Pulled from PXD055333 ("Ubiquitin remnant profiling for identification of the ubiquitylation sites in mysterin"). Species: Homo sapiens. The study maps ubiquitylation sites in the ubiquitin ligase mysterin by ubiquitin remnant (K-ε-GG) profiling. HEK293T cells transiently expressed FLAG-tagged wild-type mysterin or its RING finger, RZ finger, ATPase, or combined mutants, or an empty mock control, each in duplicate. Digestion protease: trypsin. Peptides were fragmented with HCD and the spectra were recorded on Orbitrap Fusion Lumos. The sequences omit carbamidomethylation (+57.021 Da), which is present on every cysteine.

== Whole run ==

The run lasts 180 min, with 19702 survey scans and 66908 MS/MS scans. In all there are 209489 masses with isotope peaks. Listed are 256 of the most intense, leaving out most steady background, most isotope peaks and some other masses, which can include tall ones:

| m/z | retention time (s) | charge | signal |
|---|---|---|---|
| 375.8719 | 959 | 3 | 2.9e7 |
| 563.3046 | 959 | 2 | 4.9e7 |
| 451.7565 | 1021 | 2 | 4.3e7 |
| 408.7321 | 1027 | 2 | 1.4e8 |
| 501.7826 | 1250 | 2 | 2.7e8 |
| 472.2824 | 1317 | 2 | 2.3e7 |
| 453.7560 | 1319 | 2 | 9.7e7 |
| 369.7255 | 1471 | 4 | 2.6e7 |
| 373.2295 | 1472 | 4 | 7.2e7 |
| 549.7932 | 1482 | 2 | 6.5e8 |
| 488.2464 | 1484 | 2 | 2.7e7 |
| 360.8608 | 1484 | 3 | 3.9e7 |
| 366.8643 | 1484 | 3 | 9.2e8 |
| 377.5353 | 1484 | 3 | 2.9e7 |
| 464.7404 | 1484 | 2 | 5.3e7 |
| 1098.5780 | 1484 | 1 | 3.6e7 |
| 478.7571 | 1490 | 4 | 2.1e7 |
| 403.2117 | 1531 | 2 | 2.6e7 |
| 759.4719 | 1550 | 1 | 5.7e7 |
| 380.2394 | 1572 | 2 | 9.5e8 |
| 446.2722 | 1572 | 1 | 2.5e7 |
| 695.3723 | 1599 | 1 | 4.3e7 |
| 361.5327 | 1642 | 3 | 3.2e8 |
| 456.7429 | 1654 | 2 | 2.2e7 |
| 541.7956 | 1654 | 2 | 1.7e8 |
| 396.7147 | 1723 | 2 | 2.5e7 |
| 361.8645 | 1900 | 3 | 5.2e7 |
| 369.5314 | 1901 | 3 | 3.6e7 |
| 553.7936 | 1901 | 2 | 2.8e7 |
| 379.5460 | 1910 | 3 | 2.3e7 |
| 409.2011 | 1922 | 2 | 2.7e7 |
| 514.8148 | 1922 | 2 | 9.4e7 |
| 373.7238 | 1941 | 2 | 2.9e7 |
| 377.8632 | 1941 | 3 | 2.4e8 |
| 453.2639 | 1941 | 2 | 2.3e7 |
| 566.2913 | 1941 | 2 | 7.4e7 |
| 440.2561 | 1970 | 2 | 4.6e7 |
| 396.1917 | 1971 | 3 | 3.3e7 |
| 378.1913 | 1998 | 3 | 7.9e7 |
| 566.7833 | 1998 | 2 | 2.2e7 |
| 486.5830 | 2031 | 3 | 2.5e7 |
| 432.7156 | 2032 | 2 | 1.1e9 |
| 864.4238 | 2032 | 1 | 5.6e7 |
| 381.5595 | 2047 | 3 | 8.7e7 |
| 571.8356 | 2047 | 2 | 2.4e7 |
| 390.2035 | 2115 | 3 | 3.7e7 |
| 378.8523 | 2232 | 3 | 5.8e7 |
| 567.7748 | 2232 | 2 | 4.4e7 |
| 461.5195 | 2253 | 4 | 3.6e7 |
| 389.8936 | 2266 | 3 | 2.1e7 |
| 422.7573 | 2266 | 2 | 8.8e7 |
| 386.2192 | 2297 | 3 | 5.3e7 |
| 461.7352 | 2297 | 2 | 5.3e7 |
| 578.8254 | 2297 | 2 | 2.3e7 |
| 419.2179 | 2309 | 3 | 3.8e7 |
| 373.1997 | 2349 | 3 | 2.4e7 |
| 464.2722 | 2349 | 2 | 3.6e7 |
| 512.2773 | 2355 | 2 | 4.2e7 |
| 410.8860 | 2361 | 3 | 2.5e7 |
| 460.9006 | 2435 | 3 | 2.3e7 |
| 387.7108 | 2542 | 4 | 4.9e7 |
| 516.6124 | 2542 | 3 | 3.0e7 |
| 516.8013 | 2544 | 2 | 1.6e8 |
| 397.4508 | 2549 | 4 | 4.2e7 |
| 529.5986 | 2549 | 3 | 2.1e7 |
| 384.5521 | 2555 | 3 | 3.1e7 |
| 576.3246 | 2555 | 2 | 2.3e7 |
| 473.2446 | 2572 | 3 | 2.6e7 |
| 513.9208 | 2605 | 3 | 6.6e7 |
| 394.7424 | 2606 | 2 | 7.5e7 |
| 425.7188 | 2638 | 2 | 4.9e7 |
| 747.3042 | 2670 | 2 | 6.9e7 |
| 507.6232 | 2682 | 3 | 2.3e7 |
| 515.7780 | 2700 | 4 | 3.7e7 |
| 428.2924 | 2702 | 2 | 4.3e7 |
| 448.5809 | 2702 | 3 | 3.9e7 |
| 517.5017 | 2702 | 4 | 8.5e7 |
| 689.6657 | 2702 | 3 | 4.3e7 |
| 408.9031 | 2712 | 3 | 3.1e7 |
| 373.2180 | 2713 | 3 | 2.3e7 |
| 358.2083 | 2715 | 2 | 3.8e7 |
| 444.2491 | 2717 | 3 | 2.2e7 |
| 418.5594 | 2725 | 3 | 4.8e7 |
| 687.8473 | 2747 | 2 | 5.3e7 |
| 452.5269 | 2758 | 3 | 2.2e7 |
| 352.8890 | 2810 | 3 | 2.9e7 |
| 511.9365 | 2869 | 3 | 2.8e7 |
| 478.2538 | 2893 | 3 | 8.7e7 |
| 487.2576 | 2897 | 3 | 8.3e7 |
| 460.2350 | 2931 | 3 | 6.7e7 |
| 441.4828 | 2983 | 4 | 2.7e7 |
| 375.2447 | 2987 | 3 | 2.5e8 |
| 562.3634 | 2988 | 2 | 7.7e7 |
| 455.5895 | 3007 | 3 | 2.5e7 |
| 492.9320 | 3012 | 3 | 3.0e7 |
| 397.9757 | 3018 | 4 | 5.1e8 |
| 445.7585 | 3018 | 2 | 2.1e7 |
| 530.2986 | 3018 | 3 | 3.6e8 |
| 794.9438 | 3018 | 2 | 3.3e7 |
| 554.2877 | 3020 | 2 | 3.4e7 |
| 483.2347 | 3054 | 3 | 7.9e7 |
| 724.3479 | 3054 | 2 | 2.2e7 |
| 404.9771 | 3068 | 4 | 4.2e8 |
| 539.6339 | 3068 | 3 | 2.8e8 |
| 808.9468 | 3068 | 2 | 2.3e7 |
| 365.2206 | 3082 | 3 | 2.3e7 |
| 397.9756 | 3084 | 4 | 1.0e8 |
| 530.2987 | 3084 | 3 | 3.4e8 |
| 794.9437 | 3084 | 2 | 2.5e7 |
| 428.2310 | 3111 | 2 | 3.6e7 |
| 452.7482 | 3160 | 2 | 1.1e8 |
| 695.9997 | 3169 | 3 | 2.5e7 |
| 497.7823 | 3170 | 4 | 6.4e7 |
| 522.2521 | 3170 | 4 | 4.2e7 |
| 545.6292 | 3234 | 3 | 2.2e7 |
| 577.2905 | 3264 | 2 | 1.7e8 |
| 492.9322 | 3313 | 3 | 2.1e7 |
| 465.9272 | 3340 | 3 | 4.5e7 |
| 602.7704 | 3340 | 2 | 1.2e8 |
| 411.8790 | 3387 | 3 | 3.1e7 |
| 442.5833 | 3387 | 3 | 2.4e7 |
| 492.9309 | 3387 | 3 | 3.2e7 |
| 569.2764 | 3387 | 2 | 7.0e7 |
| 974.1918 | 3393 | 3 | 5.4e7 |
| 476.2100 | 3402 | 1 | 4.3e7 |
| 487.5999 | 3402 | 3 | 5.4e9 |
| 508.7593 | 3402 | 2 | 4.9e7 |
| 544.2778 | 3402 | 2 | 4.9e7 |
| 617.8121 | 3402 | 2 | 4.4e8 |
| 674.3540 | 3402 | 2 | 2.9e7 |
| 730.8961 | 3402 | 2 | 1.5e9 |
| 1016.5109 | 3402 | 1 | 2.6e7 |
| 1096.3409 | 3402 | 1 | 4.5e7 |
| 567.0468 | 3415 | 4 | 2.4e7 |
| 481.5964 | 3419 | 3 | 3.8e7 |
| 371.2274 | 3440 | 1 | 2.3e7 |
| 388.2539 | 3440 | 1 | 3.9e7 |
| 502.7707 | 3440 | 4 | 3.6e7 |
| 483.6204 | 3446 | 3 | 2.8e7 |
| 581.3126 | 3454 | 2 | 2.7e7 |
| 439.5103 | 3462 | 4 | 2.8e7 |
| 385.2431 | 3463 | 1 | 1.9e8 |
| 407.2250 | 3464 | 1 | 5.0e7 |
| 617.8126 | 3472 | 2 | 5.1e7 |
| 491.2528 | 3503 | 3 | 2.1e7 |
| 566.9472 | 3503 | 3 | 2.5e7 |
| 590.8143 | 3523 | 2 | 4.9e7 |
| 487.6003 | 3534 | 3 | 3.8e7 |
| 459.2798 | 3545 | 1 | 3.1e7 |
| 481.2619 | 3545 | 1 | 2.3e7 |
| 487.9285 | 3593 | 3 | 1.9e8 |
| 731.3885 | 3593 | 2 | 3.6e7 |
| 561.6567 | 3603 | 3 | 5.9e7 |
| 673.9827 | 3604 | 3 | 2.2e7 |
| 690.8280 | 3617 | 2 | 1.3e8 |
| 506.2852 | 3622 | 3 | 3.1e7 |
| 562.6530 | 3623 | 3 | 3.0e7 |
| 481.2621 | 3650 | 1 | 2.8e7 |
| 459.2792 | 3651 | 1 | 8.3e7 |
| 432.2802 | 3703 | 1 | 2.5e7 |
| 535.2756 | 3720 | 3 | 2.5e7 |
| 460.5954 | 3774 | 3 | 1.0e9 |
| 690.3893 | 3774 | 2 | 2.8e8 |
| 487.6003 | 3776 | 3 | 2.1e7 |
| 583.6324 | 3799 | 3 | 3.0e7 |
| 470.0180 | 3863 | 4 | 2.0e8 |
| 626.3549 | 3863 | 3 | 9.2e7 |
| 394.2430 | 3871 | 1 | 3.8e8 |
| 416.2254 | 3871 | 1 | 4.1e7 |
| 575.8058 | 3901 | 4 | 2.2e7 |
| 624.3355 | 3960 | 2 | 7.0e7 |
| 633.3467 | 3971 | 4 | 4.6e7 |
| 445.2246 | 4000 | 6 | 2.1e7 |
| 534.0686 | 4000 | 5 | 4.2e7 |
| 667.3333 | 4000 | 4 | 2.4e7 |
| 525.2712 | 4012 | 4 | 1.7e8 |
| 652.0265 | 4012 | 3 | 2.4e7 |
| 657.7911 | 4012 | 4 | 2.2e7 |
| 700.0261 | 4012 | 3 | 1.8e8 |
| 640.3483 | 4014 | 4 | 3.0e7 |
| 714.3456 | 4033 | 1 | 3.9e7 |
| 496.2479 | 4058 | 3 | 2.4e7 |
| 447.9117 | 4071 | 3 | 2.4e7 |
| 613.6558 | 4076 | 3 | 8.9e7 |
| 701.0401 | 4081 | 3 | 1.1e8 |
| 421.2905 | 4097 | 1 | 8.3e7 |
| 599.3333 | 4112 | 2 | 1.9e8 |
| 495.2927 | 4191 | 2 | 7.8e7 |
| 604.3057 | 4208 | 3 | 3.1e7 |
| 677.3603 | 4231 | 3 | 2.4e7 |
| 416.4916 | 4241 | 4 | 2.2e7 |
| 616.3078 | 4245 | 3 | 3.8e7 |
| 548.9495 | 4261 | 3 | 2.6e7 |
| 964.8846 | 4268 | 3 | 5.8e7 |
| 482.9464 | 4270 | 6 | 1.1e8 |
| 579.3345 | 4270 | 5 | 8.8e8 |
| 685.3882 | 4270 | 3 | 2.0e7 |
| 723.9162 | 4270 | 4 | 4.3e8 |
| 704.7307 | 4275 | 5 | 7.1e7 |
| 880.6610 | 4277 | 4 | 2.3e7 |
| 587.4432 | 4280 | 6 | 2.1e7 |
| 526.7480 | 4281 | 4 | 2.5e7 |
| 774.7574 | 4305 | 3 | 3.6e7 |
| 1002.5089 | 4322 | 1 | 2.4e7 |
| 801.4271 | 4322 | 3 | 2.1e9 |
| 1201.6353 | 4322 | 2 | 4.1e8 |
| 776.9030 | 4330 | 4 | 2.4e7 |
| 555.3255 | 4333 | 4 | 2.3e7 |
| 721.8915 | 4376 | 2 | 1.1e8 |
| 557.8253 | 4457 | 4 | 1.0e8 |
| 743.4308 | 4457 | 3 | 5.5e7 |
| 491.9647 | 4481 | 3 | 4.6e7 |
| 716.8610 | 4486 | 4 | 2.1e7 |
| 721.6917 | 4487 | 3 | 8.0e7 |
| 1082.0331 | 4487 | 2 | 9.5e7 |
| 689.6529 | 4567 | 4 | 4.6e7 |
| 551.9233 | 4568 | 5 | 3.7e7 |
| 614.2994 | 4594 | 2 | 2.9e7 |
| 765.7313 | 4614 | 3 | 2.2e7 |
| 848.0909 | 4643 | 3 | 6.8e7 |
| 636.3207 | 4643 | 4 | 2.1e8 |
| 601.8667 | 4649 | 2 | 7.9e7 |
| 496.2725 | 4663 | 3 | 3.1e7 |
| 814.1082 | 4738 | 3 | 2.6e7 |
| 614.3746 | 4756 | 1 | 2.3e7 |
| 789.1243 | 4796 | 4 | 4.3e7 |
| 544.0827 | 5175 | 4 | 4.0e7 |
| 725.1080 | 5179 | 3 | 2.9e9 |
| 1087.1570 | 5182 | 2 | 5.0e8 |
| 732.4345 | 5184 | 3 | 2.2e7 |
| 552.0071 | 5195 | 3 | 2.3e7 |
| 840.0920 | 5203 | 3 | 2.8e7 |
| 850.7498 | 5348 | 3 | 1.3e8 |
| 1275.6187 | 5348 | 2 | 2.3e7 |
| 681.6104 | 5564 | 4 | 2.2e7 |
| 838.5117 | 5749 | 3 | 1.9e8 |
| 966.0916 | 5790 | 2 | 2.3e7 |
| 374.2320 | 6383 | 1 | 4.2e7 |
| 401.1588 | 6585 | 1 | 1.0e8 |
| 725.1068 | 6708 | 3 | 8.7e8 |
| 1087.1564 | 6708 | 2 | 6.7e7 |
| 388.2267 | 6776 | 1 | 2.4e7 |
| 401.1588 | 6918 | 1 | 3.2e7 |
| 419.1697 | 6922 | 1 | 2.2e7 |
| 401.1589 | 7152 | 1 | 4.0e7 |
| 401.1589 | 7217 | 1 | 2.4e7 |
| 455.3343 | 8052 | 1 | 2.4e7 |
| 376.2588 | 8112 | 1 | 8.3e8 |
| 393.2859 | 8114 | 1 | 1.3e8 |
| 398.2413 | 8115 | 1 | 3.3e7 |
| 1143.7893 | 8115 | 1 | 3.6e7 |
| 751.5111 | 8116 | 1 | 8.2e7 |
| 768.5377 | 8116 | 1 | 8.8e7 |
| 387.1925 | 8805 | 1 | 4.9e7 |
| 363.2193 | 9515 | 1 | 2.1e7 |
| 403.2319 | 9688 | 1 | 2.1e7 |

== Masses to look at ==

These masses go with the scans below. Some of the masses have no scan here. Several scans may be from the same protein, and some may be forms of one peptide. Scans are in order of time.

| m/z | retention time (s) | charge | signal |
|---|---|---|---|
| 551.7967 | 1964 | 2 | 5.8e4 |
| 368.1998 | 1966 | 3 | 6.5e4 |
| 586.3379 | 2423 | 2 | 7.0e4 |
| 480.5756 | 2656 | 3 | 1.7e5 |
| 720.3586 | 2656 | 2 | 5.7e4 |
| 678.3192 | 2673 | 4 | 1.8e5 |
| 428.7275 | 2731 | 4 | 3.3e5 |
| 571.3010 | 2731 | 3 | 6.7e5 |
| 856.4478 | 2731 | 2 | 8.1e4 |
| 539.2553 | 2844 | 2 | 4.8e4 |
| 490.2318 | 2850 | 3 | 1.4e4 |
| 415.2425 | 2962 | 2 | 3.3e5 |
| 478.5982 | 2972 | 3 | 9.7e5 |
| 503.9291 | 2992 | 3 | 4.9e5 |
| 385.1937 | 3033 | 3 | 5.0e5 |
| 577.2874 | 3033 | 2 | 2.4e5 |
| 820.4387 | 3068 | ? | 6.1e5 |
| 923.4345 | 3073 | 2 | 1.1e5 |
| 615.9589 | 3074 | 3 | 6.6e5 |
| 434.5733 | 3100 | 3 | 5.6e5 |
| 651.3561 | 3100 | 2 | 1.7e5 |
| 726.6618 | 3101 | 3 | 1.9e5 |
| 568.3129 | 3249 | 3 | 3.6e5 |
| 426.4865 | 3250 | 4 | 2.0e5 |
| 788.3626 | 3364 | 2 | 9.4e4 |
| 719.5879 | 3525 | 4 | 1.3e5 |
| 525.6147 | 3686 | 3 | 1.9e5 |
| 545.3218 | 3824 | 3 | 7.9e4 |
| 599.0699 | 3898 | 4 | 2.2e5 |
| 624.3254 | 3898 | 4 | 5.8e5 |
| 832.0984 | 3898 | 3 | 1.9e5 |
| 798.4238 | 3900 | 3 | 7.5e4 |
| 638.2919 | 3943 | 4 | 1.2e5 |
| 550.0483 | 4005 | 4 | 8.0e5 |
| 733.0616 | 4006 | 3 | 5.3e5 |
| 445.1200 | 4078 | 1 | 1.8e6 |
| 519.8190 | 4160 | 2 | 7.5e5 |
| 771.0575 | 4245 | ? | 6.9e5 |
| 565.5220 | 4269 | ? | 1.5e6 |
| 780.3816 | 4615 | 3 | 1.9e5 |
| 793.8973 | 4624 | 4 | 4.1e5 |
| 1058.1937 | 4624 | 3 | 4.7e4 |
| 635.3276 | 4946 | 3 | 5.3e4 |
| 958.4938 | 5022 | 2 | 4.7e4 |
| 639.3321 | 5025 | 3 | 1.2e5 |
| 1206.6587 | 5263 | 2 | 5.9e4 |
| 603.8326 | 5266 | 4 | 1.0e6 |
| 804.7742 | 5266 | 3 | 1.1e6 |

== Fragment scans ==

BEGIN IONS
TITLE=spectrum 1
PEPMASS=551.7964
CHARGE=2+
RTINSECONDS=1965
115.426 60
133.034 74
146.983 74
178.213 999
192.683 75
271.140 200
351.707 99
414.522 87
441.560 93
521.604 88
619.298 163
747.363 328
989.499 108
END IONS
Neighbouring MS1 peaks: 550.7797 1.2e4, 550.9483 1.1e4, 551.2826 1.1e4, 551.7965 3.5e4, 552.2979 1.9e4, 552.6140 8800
What each peak is: y5 = 619.30 | y6 = 747.36 | y7 = 989.50
Assignment: IK[+114.0429]QIESDR (fairly confident, 90%)
Source protein: Borealin (CDCA8, Q53HL2)

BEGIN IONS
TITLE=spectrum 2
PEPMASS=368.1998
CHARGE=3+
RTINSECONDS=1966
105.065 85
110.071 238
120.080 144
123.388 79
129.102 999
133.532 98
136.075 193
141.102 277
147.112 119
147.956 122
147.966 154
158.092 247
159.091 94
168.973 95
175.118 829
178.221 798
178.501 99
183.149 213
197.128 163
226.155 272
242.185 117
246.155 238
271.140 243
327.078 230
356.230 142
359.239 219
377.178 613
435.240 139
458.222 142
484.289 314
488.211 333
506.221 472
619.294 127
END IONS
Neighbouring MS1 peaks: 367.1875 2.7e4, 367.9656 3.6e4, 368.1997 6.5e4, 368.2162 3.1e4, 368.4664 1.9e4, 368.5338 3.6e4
What each peak is: y1 = 175.12 | y3 = 377.18 | y4 = 506.22 | y5 = 619.29 | b2 = 356.23 | b3 = 484.29 | y1-NH3 = 158.09 | y4-H2O = 488.21 | internal QIES = 458.22
Assignment: IK[+114.0429]QIESDR (confident, 99%)
Source protein: Borealin (CDCA8, Q53HL2)

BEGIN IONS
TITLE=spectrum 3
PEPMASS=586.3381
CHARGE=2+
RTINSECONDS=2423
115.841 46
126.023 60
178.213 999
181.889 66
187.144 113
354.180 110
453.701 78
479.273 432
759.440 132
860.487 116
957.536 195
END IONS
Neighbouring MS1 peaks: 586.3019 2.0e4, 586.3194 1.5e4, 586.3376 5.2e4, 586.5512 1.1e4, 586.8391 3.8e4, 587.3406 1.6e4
What each peak is: y5 = 759.44 | y6 = 860.49 | y7 = 957.54 | y7²⁺ = 479.27 | a2 = 187.14
Assignment: LTPTELK[+114.0429]QK (leaning, 75%); alternatively LTPTELKQK[+114.0429] (doubtful, 15%)
The peaks do not settle the modification site.
Source protein: Bifunctional 3'-phosphoadenosine 5'-phosphosulfate synthase 1 (PAPSS1, O43252)

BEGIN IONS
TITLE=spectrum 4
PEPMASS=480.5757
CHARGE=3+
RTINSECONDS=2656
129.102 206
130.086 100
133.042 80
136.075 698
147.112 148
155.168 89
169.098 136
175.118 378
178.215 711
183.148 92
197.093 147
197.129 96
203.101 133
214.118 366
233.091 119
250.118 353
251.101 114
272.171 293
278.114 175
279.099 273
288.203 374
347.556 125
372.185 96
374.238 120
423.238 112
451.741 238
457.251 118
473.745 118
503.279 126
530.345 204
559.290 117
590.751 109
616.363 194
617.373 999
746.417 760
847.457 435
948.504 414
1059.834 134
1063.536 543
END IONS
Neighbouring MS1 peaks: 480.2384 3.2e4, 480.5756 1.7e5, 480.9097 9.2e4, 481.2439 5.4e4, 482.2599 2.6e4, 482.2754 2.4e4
What each peak is: y1 = 175.12 | y2 = 288.20 | y3 = 530.35 | y4 = 617.37 | y5 = 746.42 | y6 = 847.46 | y7 = 948.50 | y8 = 1063.54 | b2 = 214.12 | b2-NH3 = 197.09 | internal TT = 203.10 | internal NY-CO = 250.12 | internal YD-CO = 251.10 | internal NY = 278.11 | internal YD = 279.10 | Y immonium = 136.08
Assignment: VNYDTTESK[+114.0429]LR (confident, 99%)
Source protein: U1 small nuclear ribonucleoprotein 70 kDa (SNRNP70, P08621)

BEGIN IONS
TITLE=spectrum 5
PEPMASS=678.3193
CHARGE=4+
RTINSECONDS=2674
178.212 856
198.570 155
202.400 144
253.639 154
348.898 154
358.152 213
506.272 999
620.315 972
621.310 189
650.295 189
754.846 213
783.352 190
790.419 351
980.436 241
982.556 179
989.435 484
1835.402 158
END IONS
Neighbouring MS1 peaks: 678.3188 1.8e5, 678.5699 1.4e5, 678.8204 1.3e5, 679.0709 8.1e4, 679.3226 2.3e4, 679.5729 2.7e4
What each peak is: y4 = 506.27 | y4²⁺ = 253.64 | y5 = 620.32 | y7 = 790.42 | b3 = 358.15 | b13²⁺ = 754.85 | b20²⁺ = 989.44 | y14-H2O²⁺ = 621.31 | b20-H2O²⁺ = 980.44
Assignment: GYHCTAHK[+114.0429]EVGPGPGGGGSGINPAYR (tentative, 60%); alternatively none of these (tentative, 40%)
Source protein: Tumor necrosis factor receptor superfamily member 19L (RELT, Q969Z4), if the peptide is right

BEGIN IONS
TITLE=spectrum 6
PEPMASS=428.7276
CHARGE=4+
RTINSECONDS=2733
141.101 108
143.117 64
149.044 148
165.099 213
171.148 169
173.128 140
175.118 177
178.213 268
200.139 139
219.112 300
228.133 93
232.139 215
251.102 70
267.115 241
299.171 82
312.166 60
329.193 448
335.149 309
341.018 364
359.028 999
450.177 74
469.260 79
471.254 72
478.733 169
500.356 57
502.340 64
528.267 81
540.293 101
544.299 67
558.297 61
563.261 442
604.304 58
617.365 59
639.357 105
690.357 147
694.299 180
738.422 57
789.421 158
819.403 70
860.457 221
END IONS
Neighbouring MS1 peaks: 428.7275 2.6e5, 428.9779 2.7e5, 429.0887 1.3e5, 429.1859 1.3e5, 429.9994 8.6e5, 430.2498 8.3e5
What each peak is: y1 = 175.12 | y2 = 232.14 | y3 = 329.19 | y3²⁺ = 165.10 | y6 = 558.30 | b3 = 471.25 | b6 = 819.40 | b7²⁺ = 478.73 | b8²⁺ = 528.27 | y3-NH3 = 312.17 | y7-H2O = 639.36 | y8-H2O = 738.42 | internal VAG = 228.13
Assignment: K[+114.0429]LDYGQHVVAGTPGR (confident, 99%)
Source protein: Eukaryotic initiation factor 4A-III (EIF4A3, P38919)

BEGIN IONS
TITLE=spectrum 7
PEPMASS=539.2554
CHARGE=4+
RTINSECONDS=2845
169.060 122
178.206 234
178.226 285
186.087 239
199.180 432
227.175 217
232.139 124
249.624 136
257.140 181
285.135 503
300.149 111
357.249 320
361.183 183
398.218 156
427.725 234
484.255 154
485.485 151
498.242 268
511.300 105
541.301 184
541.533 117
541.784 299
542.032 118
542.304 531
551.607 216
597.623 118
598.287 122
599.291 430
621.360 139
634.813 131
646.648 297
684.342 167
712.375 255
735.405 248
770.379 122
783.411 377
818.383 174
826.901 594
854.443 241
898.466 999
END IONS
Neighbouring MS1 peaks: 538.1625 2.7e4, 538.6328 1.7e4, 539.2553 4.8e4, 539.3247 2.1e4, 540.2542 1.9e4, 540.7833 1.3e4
What each peak is: none made
Assignment: no reliable match

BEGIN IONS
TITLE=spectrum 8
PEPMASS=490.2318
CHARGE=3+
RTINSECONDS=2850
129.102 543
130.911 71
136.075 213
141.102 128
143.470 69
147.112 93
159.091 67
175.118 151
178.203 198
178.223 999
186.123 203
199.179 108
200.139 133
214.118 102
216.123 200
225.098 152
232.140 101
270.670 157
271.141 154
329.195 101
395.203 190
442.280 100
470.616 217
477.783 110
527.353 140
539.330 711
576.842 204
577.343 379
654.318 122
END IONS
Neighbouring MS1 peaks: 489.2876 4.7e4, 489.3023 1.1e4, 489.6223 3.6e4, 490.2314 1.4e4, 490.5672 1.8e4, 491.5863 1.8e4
What each peak is: none made
Assignment: no confident match

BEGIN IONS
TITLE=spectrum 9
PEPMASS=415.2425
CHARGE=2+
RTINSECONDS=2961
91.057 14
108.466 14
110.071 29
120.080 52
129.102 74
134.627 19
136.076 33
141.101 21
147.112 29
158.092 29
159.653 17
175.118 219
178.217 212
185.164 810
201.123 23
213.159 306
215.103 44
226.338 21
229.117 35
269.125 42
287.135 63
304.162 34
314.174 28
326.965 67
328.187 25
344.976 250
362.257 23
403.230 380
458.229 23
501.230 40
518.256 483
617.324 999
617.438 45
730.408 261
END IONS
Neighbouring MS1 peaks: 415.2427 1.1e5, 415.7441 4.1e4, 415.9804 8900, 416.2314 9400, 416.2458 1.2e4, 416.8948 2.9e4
What each peak is: y1 = 175.12 | y2 = 304.16 | y3 = 403.23 | y4 = 518.26 | y5 = 617.32 | y6 = 730.41 | b2 = 213.16 | y1-NH3 = 158.09 | y2-NH3 = 287.14 | y4-NH3 = 501.23 | a2 = 185.16 | internal VE-CO = 201.12 | internal VD = 215.10 | internal VE = 229.12 | internal LVD = 328.19
Assignment: VLVDVER (fairly confident, 95%)
Source protein: U1 small nuclear ribonucleoprotein 70 kDa (SNRNP70, P08621)

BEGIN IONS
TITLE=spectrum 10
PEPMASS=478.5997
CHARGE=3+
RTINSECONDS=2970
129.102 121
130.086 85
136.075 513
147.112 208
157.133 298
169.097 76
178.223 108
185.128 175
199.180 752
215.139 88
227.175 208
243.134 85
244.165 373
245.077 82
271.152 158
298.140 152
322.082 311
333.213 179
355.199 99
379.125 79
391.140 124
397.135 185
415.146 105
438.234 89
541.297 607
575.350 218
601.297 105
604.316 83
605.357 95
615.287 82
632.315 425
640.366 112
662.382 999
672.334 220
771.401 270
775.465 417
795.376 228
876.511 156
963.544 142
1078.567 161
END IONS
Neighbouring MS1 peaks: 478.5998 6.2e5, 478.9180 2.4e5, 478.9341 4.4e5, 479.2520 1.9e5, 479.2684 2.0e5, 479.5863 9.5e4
What each peak is: y1 = 147.11 | y3 = 333.21 | y4 = 575.35 | y5 = 662.38 | y6 = 775.47 | y7 = 876.51 | y8 = 963.54 | y9 = 1078.57 | y10²⁺ = 604.32 | b2 = 227.18 | y1-H2O = 129.10 | y1-NH3 = 130.09 | a2 = 199.18 | internal TL = 215.14 | internal IE = 243.13 | internal ED = 245.08
Assignment: LIEDSTLSK[+114.0429]SVK (confident, 99%)
Source protein: Ubiquitin carboxyl-terminal hydrolase 24 (USP24, Q9UPU5)

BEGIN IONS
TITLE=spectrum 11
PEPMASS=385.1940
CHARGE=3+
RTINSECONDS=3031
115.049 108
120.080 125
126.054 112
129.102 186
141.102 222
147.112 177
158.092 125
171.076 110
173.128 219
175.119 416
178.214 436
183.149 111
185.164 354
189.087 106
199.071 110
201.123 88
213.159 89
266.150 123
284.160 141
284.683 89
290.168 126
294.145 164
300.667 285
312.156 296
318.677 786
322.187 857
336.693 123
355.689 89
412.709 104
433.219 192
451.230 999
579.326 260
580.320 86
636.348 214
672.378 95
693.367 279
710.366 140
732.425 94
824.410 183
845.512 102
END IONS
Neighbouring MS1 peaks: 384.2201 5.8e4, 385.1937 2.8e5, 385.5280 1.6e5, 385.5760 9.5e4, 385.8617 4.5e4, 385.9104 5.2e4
What each peak is: y1 = 175.12 | y2 = 322.19 | y3 = 451.23 | y4 = 693.37 | y5 = 824.41 | y5²⁺ = 412.71 | y1-NH3 = 158.09 | y3-H2O = 433.22 | b2-H2O = 199.07 | b3-H2O = 312.16 | a2 = 189.09 | internal SI-CO = 173.13 | internal SI = 201.12 | F immonium = 120.08
Assignment: ESIMK[+114.0429]EFR (confident, 99%)
Source protein: Eukaryotic initiation factor 4A-III (EIF4A3, P38919)

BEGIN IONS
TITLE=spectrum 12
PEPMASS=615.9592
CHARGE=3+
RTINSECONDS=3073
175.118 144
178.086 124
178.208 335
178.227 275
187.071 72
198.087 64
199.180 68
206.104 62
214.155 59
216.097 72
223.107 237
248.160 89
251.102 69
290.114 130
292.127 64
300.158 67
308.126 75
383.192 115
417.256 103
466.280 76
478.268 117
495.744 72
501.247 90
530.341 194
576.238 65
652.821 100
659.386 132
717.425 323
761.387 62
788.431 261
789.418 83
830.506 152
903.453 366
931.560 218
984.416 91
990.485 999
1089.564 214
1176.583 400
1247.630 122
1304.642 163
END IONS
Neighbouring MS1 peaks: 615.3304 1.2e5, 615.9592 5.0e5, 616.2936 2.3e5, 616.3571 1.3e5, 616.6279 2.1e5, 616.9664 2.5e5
What each peak is: y1 = 175.12 | y2 = 417.26 | y3 = 530.34 | y4 = 659.39 | y5 = 788.43 | y6 = 903.45 | y7 = 990.49 | y7²⁺ = 495.74 | y8 = 1089.56 | y9 = 1176.58 | y10 = 1247.63 | y11 = 1304.64 | y11²⁺ = 652.82 | b2 = 251.10 | b3 = 308.13 | b3-H2O = 290.11 | a2 = 223.11 | internal SGA-H2O = 198.09 | internal SGA = 216.10 | internal GAY = 292.13
Assignment: YSGAYGASVSDEELK[+114.0429]R (confident, 99%)
Source protein: MICOS complex subunit MIC19 (CHCHD3, Q9NX63)

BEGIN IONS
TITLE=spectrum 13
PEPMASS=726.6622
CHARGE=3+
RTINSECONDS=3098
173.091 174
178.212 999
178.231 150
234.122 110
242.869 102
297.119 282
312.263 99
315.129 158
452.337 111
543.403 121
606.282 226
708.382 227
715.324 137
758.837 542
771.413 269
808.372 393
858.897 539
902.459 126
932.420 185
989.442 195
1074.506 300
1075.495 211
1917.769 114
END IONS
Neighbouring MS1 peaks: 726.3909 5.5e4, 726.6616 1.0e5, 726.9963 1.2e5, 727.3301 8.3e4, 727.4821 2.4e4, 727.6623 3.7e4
What each peak is: y5 = 771.41 | y6 = 902.46 | y8 = 1074.51 | y9²⁺ = 606.28 | y11²⁺ = 715.32 | y12²⁺ = 758.84 | y13²⁺ = 808.37 | y14²⁺ = 858.90 | y15²⁺ = 932.42 | y16²⁺ = 989.44 | b3 = 315.13 | b3-H2O = 297.12 | a2 = 173.09
Assignment: EANFTVSSMHGDMPQK[+114.0429]ER (confident, 99%)
Source protein: Eukaryotic initiation factor 4A-III (EIF4A3, P38919)

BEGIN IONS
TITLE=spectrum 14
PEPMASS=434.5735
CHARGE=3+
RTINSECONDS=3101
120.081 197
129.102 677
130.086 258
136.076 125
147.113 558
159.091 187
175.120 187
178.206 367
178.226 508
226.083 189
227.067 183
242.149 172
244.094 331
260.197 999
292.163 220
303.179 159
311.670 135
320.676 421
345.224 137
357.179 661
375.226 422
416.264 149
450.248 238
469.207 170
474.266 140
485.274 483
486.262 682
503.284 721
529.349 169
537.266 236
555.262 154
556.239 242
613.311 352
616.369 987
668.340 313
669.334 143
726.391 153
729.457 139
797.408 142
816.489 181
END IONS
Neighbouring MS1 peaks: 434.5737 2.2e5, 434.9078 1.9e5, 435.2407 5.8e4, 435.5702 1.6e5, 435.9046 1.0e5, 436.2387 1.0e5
What each peak is: y1 = 147.11 | y2 = 260.20 | y3 = 375.23 | y4 = 503.28 | y5 = 616.37 | y6 = 729.46 | y7 = 816.49 | b2 = 244.09 | y1-H2O = 129.10 | y1-NH3 = 130.09 | y4-H2O = 485.27 | y4-NH3 = 486.26 | b2-H2O = 226.08 | b2-NH3 = 227.07 | b3-NH3 = 469.21 | b4-H2O = 555.26 | b4-NH3 = 556.24 | b5-H2O = 668.34 | internal IQ = 242.15 | internal IQD = 357.18
Assignment: QDK[+114.0429]SIIQDLK (confident, 99%)
Source protein: Ubiquitin carboxyl-terminal hydrolase 24 (USP24, Q9UPU5)

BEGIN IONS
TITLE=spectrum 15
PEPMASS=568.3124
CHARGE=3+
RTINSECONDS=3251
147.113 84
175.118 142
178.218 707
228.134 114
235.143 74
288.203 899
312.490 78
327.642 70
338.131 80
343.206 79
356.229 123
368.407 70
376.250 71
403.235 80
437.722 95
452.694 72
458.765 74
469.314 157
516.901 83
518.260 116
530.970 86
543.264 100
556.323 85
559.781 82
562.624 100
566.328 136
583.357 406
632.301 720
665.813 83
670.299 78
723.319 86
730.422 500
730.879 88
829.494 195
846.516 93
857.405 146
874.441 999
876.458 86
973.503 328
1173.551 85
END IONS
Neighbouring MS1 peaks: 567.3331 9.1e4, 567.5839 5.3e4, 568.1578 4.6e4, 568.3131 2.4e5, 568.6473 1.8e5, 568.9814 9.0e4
What each peak is: y1 = 175.12 | y2 = 288.20 | y3 = 403.24 | y4 = 518.26 | y5 = 632.30 | y6 = 874.44 | y6²⁺ = 437.72 | y7 = 973.50 | b4 = 356.23 | b5 = 469.31 | b6 = 583.36 | b7 = 730.42 | b8 = 829.49 | y6-NH3 = 857.41 | b6-NH3 = 566.33 | internal IN = 228.13
Assignment: KGVAINFVK[+114.0429]NDDIR (confident, 99%)
Source protein: Eukaryotic initiation factor 4A-III (EIF4A3, P38919)

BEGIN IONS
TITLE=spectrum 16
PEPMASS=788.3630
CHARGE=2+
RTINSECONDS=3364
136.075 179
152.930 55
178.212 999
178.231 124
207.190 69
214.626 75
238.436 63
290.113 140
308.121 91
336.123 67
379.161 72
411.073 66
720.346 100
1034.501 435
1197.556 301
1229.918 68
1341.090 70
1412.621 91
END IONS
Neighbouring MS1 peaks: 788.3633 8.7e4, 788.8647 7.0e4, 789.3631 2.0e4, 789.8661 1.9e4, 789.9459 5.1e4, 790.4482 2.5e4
Against scan 12, this peptide measures about 270.14 Da lighter. The peaks in common include that scan's b3. Moved by the same mass: scan 12's y7 to 720.35 (y6 here), y11 to 1034.50 (y10 here).
What each peak is: y6 = 720.35 | y10 = 1034.50 | y11 = 1197.56 | b3 = 308.12 | b4 = 379.16 | b3-H2O = 290.11 | Y immonium = 136.08
Assignment: YSGAYGASVSDEELK (fairly confident, 90%)
Source protein: MICOS complex subunit MIC19 (CHCHD3, Q9NX63)

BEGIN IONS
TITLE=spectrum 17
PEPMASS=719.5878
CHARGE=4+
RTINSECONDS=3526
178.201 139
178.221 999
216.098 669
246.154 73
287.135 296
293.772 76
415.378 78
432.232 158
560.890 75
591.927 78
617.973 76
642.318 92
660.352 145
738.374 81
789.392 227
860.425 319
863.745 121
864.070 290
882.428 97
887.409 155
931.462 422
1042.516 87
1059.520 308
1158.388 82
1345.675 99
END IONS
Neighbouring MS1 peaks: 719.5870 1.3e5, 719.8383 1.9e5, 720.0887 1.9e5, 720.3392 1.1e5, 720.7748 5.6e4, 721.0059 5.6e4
What each peak is: y2 = 246.15 | y3 = 432.23 | y5 = 660.35 | y6 = 789.39 | y7 = 860.43 | y8 = 931.46 | y9 = 1059.52 | y12²⁺ = 738.37 | y22³⁺ = 863.75 | y23³⁺ = 887.41 | b2 = 216.10 | b3 = 287.14 | y10-H2O²⁺ = 642.32
Assignment: SQAPCANKDEADLSSK[+114.0429]QAAEEVWAR (leaning, 75%); alternatively SQAPCANK[+114.0429]DEADLSSKQAAEEVWAR (doubtful, 15%)
The peaks do not settle the modification site.
Source protein: Transmembrane protein 209 (TMEM209, Q96SK2)

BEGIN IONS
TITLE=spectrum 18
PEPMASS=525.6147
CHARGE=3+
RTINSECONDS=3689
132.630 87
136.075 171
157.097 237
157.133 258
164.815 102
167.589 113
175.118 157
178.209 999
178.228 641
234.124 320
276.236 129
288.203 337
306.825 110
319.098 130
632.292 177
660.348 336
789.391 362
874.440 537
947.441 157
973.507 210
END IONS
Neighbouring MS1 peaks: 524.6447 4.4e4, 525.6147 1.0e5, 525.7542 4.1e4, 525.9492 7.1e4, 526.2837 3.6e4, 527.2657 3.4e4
Relative to scan 15, the neutral mass is about 128.09 Da lighter. The peaks in common include scan 15's y1, y2, y5, y6 and y7.
What each peak is: y1 = 175.12 | y2 = 288.20 | y5 = 632.29 | y6 = 874.44 | y7 = 973.51 | b2 = 157.10
Assignment: GVAINFVK[+114.0429]NDDIR (confident, 99%)
Source protein: Eukaryotic initiation factor 4A-III (EIF4A3, P38919)

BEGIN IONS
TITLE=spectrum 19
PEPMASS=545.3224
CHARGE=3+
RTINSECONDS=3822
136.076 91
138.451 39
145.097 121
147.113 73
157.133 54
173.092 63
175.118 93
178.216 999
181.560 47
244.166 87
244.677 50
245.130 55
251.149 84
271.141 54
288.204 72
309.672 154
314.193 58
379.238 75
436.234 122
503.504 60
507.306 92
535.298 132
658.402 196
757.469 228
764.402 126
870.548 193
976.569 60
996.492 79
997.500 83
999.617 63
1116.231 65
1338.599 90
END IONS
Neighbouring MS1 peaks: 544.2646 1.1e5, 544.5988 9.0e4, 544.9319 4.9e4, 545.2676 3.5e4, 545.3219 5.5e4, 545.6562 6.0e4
What each peak is: y1 = 175.12 | y2 = 288.20 | y4 = 658.40 | y5 = 757.47 | y5²⁺ = 379.24 | y6 = 870.55 | b2 = 251.15 | b4 = 436.23 | b5 = 535.30 | b7 = 764.40 | b9 = 976.57 | b6-H2O²⁺ = 309.67 | a5 = 507.31
Assignment: HLANVTQLVK[+114.0429]QLR (confident, 99%)
Source protein: Zinc finger protein RFP (TRIM27, P14373)

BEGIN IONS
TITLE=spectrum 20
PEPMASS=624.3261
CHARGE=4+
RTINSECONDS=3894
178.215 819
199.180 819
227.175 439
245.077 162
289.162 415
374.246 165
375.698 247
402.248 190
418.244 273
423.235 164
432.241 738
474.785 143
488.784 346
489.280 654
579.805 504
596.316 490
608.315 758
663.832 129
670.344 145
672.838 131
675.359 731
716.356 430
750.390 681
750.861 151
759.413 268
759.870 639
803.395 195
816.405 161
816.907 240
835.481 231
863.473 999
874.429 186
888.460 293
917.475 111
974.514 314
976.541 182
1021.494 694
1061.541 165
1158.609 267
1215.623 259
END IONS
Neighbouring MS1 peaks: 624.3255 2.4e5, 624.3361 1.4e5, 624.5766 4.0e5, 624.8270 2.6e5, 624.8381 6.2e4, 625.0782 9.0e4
What each peak is: y3 = 289.16 | y4 = 402.25 | y5 = 489.28 | y6 = 675.36 | y8 = 974.51 | y9 = 1061.54 | y10 = 1158.61 | y10²⁺ = 579.81 | y11 = 1215.62 | y11²⁺ = 608.32 | y12²⁺ = 672.84 | y13²⁺ = 716.36 | y14²⁺ = 759.87 | y15²⁺ = 816.41 | b6 = 596.32 | b8 = 750.39 | b8²⁺ = 375.70 | b9 = 863.47 | b9²⁺ = 432.24 | b10²⁺ = 488.78 | y12-H2O²⁺ = 663.83 | y14-H2O²⁺ = 750.86 | b9-H2O²⁺ = 423.24 | a9 = 835.48 | internal LL-CO = 199.18 | internal LL = 227.18 | y15²⁺ M+1 = 816.91
Assignment: TSRPPGPGLLSSEGPSGK[+114.0429]WSLGGR (confident, 99%)
Source protein: Pecanex-like protein 3 (PCNX3, Q9H6A9)

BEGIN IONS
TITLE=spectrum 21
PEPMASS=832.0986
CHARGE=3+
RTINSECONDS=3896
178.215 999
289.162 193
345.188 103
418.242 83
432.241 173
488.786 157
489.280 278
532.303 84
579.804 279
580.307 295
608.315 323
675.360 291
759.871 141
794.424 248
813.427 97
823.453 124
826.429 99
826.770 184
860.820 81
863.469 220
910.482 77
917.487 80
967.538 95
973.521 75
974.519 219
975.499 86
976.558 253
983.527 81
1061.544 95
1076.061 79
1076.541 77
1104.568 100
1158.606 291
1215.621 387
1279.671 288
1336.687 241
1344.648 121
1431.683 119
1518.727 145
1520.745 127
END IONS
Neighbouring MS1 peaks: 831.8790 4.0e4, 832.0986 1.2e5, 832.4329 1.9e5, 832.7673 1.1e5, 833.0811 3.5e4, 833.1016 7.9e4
Same neutral mass as scan 20, at another charge and at about the same time. Shared peaks include scan 20's y6, y8, y9, y10, y10²⁺, y11, y11²⁺ and y14²⁺.
What each peak is: y3 = 289.16 | y5 = 489.28 | y6 = 675.36 | y7 = 917.49 | y8 = 974.52 | y9 = 1061.54 | y10 = 1158.61 | y10²⁺ = 579.80 | y11 = 1215.62 | y11²⁺ = 608.32 | y12 = 1344.65 | y13 = 1431.68 | y14 = 1518.73 | y14²⁺ = 759.87 | b3 = 345.19 | b9 = 863.47 | b9²⁺ = 432.24 | b10 = 976.56 | b10²⁺ = 488.79 | b11²⁺ = 532.30 | b13 = 1279.67 | b14 = 1336.69 | b16 = 1520.75 | b18²⁺ = 910.48 | precursor-NH3³⁺ = 826.43 | y10²⁺ M+1 = 580.31 | precursor-NH3³⁺ M+1 = 826.77
Assignment: TSRPPGPGLLSSEGPSGK[+114.0429]WSLGGR (confident, 99%)
Source protein: Pecanex-like protein 3 (PCNX3, Q9H6A9)

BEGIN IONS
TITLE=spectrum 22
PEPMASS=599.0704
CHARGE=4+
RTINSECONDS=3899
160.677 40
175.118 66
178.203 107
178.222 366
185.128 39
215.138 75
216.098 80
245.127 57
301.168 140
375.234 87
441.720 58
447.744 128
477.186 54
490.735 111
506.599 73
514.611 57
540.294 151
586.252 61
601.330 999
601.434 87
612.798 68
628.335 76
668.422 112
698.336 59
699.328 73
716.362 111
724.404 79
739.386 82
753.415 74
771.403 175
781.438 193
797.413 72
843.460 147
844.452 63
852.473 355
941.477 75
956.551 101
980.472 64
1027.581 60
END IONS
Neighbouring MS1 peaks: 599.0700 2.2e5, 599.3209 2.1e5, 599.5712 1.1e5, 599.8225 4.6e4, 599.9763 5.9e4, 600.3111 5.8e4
What each peak is: y1 = 175.12 | y3 = 375.23 | y5 = 601.33 | y5²⁺ = 301.17 | y6 = 843.46 | y7 = 956.55 | y8 = 1027.58 | y14²⁺ = 771.40 | y14³⁺ = 514.61 | b5 = 540.29 | b7 = 724.40 | b8 = 781.44 | b9 = 852.47 | y2-NH3 = 245.13 | internal IA = 185.13 | internal SGA = 216.10
Assignment: FAAHLIAGAPSEGSGALK[+114.0429]PELSR (fairly confident, 90%)
Source protein: Nucleolar complex protein 3 homolog (NOC3L, Q8WTT2)

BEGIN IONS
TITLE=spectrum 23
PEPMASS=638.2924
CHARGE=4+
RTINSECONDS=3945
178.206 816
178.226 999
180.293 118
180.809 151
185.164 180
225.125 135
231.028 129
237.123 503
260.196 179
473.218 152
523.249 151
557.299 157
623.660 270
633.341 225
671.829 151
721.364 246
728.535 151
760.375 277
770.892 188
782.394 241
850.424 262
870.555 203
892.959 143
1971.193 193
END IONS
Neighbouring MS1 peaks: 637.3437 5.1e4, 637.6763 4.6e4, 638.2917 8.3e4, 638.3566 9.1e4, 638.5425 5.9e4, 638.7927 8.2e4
What each peak is: none made
Assignment: unknown

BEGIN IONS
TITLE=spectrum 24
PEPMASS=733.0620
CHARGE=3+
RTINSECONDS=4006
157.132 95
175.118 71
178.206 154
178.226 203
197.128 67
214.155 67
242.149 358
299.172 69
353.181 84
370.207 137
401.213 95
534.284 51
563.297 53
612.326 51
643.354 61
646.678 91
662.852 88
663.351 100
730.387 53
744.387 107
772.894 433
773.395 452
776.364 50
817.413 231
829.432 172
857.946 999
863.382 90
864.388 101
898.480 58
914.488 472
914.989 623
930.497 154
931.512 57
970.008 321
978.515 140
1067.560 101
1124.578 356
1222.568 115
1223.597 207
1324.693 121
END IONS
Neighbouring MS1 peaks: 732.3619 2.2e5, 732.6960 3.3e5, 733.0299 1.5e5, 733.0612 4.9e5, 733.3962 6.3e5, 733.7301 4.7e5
What each peak is: y1 = 175.12 | y3 = 401.21 | y4 = 643.35 | y5 = 730.39 | y6 = 817.41 | y7 = 930.50 | y8 = 1067.56 | y8²⁺ = 534.28 | y9 = 1124.58 | y10²⁺ = 612.33 | y11 = 1324.69 | y11²⁺ = 662.85 | y12²⁺ = 744.39 | y13²⁺ = 772.89 | y14²⁺ = 829.43 | y15²⁺ = 857.95 | y16²⁺ = 914.49 | y17²⁺ = 978.52 | b3 = 242.15 | b4 = 370.21 | y17-NH3²⁺ = 970.01 | b4-NH3 = 353.18 | a3 = 214.16 | internal QLG = 299.17 | y11²⁺ M+1 = 663.35 | y13²⁺ M+1 = 773.40 | y16²⁺ M+1 = 914.99
Assignment: GAIQLGIGYTVGHLSSK[+114.0429]PER (confident, 99%)
Source protein: Phosphatidylinositol 4-phosphate 5-kinase type-1 gamma (PIP5K1C, O60331)

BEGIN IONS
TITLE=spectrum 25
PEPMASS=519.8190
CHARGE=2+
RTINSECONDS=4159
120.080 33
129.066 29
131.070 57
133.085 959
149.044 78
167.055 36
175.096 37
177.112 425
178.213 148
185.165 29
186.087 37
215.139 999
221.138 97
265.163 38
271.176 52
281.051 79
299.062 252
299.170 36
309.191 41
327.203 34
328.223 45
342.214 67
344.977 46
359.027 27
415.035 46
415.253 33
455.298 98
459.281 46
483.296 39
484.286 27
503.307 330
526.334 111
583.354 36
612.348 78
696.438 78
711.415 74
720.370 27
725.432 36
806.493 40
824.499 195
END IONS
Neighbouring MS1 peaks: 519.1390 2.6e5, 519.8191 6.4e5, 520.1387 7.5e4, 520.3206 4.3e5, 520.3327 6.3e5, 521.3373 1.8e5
What each peak is: y2 = 215.14 | y3 = 328.22 | b2 = 129.07 | b3 = 186.09 | b4 = 299.17 | b6 = 612.35 | b7 = 711.42 | b8 = 824.50 | b8-H2O = 806.49 | a4 = 271.18 | internal K[+114.0429]VL = 455.30 | internal GLAK[+114.0429] = 484.29 | internal LAK[+114.0429]V = 526.33
Assignment: GAGLAK[+114.0429]VLPV (confident, 99%)
Source protein: Vesicle transport protein SFT2C (SFT2D3, Q587I9)

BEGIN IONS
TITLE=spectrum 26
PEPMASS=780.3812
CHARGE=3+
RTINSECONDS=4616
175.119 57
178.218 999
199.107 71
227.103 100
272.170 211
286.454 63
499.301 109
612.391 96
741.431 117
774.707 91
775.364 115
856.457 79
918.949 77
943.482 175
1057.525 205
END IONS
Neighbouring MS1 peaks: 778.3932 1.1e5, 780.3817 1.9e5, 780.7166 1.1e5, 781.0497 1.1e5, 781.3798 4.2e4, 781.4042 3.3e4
What each peak is: y1 = 175.12 | y2 = 272.17 | y4 = 499.30 | y5 = 612.39 | y6 = 741.43 | y7 = 856.46 | y8 = 943.48 | y9 = 1057.53 | y14²⁺ = 918.95 | precursor-NH3³⁺ = 774.71 | internal PE-CO = 199.11 | internal PE = 227.10
Assignment: LPEYFFENK[+114.0429]NSDEINIPR (confident, 99%)
Source protein: Fanconi anemia group D2 protein (FANCD2, Q9BXW9)

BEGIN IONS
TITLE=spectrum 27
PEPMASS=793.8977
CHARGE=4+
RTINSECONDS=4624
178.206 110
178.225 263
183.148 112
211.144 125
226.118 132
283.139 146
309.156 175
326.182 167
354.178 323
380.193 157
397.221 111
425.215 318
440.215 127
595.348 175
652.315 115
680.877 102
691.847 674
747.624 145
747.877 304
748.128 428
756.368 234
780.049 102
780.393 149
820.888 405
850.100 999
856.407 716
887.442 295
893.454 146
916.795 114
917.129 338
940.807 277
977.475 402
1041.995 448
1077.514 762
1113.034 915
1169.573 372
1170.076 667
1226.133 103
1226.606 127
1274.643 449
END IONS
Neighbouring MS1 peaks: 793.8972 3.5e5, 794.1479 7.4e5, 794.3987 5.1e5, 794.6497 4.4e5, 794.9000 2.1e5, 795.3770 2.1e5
What each peak is: y12²⁺ = 691.85 | y13²⁺ = 756.37 | y14²⁺ = 820.89 | y15²⁺ = 856.41 | y16²⁺ = 977.48 | y17²⁺ = 1042.00 | y18²⁺ = 1077.51 | y19²⁺ = 1113.03 | y20²⁺ = 1169.57 | y20³⁺ = 780.05 | y22²⁺ = 1274.64 | y22³⁺ = 850.10 | y24³⁺ = 916.80 | y27⁴⁺ = 747.62 | b4 = 283.14 | b5 = 354.18 | b6 = 425.22 | b18-NH3²⁺ = 887.44 | a5 = 326.18 | a6 = 397.22 | internal PL-CO = 183.15 | internal PL = 211.14 | internal GPA = 226.12 | internal PAAAE = 440.22 | internal PLLAAE = 595.35 | y27⁴⁺ M+1 = 747.88 | y27⁴⁺ M+2 = 748.13 | y24³⁺ M+1 = 917.13 | y20²⁺ M+1 = 1170.08
Assignment: AGGPAAAEPLLAAEK[+114.0429]AEEPGDRPAEEWLGR (fairly confident, 90%)
Source protein: Vesicle transport protein SFT2C (SFT2D3, Q587I9)

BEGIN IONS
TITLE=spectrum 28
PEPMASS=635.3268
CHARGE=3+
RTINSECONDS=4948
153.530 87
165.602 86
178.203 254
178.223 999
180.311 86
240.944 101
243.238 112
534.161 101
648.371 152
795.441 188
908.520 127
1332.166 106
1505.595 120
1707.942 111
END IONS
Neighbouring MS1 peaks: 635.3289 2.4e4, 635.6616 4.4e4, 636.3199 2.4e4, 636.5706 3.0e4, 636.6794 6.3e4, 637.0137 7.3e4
What each peak is: y5 = 648.37 | y6 = 795.44 | y7 = 908.52
Assignment: MSQMYEIILFTASK[+114.0429]K (tentative, 55%); alternatively none of these (tentative, 45%)
Source protein: CTD small phosphatase-like protein 2 (CTDSPL2, Q05D32), if the peptide is right

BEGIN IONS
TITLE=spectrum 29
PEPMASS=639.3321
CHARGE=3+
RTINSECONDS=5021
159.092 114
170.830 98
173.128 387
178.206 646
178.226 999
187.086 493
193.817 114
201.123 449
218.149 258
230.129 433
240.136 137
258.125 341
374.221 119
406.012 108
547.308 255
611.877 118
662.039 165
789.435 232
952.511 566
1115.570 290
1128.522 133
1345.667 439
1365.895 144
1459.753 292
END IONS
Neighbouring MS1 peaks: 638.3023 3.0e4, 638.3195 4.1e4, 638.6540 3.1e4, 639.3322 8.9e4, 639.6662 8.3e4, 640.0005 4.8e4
What each peak is: y2 = 218.15 | y5 = 547.31 | y6 = 789.44 | y7 = 952.51 | y8 = 1115.57 | y10 = 1345.67 | b2 = 258.13 | y2-NH3 = 201.12 | a2 = 230.13 | W immonium = 159.09
Assignment: AWTVLTEYYK[+114.0429]SLEKA (confident, 98%)
Source protein: Bifunctional 3'-phosphoadenosine 5'-phosphosulfate synthase 1 (PAPSS1, O43252)

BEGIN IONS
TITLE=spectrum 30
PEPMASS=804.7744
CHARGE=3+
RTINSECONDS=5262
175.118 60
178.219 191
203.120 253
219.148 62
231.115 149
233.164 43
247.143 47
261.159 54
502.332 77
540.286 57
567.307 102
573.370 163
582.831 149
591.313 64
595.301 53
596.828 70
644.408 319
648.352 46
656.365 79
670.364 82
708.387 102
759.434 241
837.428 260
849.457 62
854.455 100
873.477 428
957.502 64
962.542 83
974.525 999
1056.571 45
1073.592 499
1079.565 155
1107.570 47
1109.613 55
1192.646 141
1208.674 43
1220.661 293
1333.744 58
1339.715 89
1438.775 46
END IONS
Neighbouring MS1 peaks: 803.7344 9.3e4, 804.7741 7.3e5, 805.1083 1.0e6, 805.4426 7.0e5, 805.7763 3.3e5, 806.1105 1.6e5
What each peak is: y1 = 175.12 | y4 = 502.33 | y5 = 573.37 | y6 = 644.41 | y7 = 759.43 | y8 = 873.48 | y9 = 974.53 | y10 = 1073.59 | y11 = 1220.66 | y12 = 1333.74 | b2 = 231.12 | b5 = 595.30 | b6 = 708.39 | b7 = 837.43 | b8 = 1079.57 | b8²⁺ = 540.29 | b9 = 1192.65 | b9²⁺ = 596.83 | b10 = 1339.72 | b10²⁺ = 670.36 | b11 = 1438.78 | y9-NH3 = 957.50 | y10-NH3 = 1056.57 | a2 = 203.12 | a5 = 567.31 | internal FV-CO = 219.15 | internal LF-CO = 233.16 | internal FV = 247.14 | internal LF = 261.16
Assignment: MVINHLEK[+114.0429]LFVTNDAATILR (confident, 99%)
Source protein: T-complex protein 1 subunit theta (CCT8, P50990)

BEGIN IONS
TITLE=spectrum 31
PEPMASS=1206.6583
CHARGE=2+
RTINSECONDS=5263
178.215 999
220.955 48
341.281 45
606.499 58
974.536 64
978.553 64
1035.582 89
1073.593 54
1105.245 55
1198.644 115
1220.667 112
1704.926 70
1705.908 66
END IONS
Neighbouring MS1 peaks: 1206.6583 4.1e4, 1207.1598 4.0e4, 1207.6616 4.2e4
Same neutral mass as scan 30, in a different charge state and at about the same time. Recurring here: that scan's y9, y10 and y11.
What each peak is: y9 = 974.54 | y10 = 1073.59 | y11 = 1220.67 | y14 = 1704.93
Assignment: MVINHLEK[+114.0429]LFVTNDAATILR (tentative, 60%); alternatively none of these (tentative, 40%)
Source protein: T-complex protein 1 subunit theta (CCT8, P50990), if the peptide is right

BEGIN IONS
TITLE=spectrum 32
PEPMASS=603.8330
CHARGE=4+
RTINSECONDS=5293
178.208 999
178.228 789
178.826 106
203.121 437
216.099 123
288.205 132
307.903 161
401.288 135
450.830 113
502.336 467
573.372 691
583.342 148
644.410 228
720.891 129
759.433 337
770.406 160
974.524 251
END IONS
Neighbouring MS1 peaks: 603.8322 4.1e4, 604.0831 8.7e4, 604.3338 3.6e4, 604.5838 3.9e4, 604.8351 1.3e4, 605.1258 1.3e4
Same neutral mass as scan 30, at another charge. Recurring here: scan 30's y4, y5, y6, y7 and y9.
What each peak is: y2 = 288.21 | y3 = 401.29 | y4 = 502.34 | y5 = 573.37 | y6 = 644.41 | y7 = 759.43 | y9 = 974.52 | a2 = 203.12 | internal TN = 216.10
Assignment: MVINHLEK[+114.0429]LFVTNDAATILR (fairly confident, 90%)
Source protein: T-complex protein 1 subunit theta (CCT8, P50990)

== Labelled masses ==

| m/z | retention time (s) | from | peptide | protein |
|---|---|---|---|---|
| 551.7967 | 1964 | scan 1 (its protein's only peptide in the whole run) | IK[+114.0429]QIESDR | CDCA8 (rests on one peptide) |
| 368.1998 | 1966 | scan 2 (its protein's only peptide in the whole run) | IK[+114.0429]QIESDR | CDCA8 (rests on one peptide) |
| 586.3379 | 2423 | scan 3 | LTPTELK[+114.0429]QK (site uncertain) | PAPSS1 |
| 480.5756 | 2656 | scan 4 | VNYDTTESK[+114.0429]LR | SNRNP70 |
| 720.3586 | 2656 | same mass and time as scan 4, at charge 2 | VNYDTTESK[+114.0429]LR | SNRNP70 |
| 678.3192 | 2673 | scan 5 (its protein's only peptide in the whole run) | GYHCTAHK[+114.0429]EVGPGPGGGGSGINPAYR (uncertain) | RELT, if the peptide is right (rests on one peptide) |
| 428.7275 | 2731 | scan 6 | K[+114.0429]LDYGQHVVAGTPGR | EIF4A3 |
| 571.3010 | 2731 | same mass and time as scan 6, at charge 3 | K[+114.0429]LDYGQHVVAGTPGR | EIF4A3 |
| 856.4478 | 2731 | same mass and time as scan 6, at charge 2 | K[+114.0429]LDYGQHVVAGTPGR | EIF4A3 |
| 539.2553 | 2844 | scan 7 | unassigned | - |
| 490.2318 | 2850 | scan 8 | unassigned | - |
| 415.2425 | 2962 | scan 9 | VLVDVER | SNRNP70 |
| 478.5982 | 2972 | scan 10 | LIEDSTLSK[+114.0429]SVK | USP24 |
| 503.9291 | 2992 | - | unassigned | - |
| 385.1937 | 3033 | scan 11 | ESIMK[+114.0429]EFR | EIF4A3 |
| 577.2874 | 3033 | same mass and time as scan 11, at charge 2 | ESIMK[+114.0429]EFR | EIF4A3 |
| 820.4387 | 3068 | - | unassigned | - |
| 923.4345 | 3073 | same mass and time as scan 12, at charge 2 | YSGAYGASVSDEELK[+114.0429]R | CHCHD3 |
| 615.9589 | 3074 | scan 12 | YSGAYGASVSDEELK[+114.0429]R | CHCHD3 |
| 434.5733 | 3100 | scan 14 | QDK[+114.0429]SIIQDLK | USP24 |
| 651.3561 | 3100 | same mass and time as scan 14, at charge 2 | QDK[+114.0429]SIIQDLK | USP24 |
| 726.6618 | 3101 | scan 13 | EANFTVSSMHGDMPQK[+114.0429]ER | EIF4A3 |
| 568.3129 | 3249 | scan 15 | KGVAINFVK[+114.0429]NDDIR | EIF4A3 |
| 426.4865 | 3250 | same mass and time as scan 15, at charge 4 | KGVAINFVK[+114.0429]NDDIR | EIF4A3 |
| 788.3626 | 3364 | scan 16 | YSGAYGASVSDEELK | CHCHD3 |
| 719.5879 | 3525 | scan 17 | SQAPCANKDEADLSSK[+114.0429]QAAEEVWAR (site uncertain) | TMEM209 |
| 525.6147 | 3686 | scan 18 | GVAINFVK[+114.0429]NDDIR | EIF4A3 |
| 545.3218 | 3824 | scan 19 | HLANVTQLVK[+114.0429]QLR | TRIM27 |
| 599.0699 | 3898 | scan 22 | FAAHLIAGAPSEGSGALK[+114.0429]PELSR | NOC3L |
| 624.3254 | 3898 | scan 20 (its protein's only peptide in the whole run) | TSRPPGPGLLSSEGPSGK[+114.0429]WSLGGR | PCNX3 (rests on one peptide) |
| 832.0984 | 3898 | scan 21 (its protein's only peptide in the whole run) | TSRPPGPGLLSSEGPSGK[+114.0429]WSLGGR | PCNX3 (rests on one peptide) |
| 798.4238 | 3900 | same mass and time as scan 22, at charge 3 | FAAHLIAGAPSEGSGALK[+114.0429]PELSR | NOC3L |
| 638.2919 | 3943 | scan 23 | unassigned | - |
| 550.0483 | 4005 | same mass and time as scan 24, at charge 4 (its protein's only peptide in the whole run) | GAIQLGIGYTVGHLSSK[+114.0429]PER | PIP5K1C (rests on one peptide) |
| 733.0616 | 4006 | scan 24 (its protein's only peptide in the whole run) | GAIQLGIGYTVGHLSSK[+114.0429]PER | PIP5K1C (rests on one peptide) |
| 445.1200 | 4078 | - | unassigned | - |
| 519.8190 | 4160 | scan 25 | GAGLAK[+114.0429]VLPV | SFT2D3 |
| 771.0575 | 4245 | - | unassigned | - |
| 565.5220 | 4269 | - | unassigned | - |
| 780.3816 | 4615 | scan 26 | LPEYFFENK[+114.0429]NSDEINIPR | FANCD2 |
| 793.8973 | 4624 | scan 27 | AGGPAAAEPLLAAEK[+114.0429]AEEPGDRPAEEWLGR | SFT2D3 |
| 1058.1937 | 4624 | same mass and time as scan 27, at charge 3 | AGGPAAAEPLLAAEK[+114.0429]AEEPGDRPAEEWLGR | SFT2D3 |
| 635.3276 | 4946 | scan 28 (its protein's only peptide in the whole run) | MSQMYEIILFTASK[+114.0429]K (uncertain) | CTDSPL2, if the peptide is right (rests on one peptide) |
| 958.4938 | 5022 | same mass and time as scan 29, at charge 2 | AWTVLTEYYK[+114.0429]SLEKA | PAPSS1 |
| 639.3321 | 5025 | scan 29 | AWTVLTEYYK[+114.0429]SLEKA | PAPSS1 |
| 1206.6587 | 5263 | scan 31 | MVINHLEK[+114.0429]LFVTNDAATILR (uncertain) | CCT8, if the peptide is right |
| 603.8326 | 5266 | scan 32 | MVINHLEK[+114.0429]LFVTNDAATILR | CCT8 |
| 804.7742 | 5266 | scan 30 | MVINHLEK[+114.0429]LFVTNDAATILR | CCT8 |

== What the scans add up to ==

- Scans 3 and 29: 2 peptides of Bifunctional 3'-phosphoadenosine 5'-phosphosulfate synthase 1 (PAPSS1, O43252). These scans cover residues 398-406 and 610-624 of its 624 residues.
- Scans 4 and 9: 2 peptides of U1 small nuclear ribonucleoprotein 70 kDa (SNRNP70, P08621). These scans cover residues 110-120 and 174-180 of its 437 residues.
- Scans 6, 11, 13, 15 and 18: 5 peptides of Eukaryotic initiation factor 4A-III (EIF4A3, P38919). These scans cover residues 152-166, 299-324 and 374-387 of its 411 residues.
- Scans 10 and 14: 2 peptides of Ubiquitin carboxyl-terminal hydrolase 24 (USP24, Q9UPU5). These scans cover residues 413-424 and 654-663 of its 2620 residues.
- Scans 12 and 16: 2 peptides of MICOS complex subunit MIC19 (CHCHD3, Q9NX63). These scans cover residues 49-64 of its 227 residues.
- Scans 25 and 27: 2 peptides of Vesicle transport protein SFT2C (SFT2D3, Q587I9). These scans cover residues 17-46 and 206-215 of its 215 residues.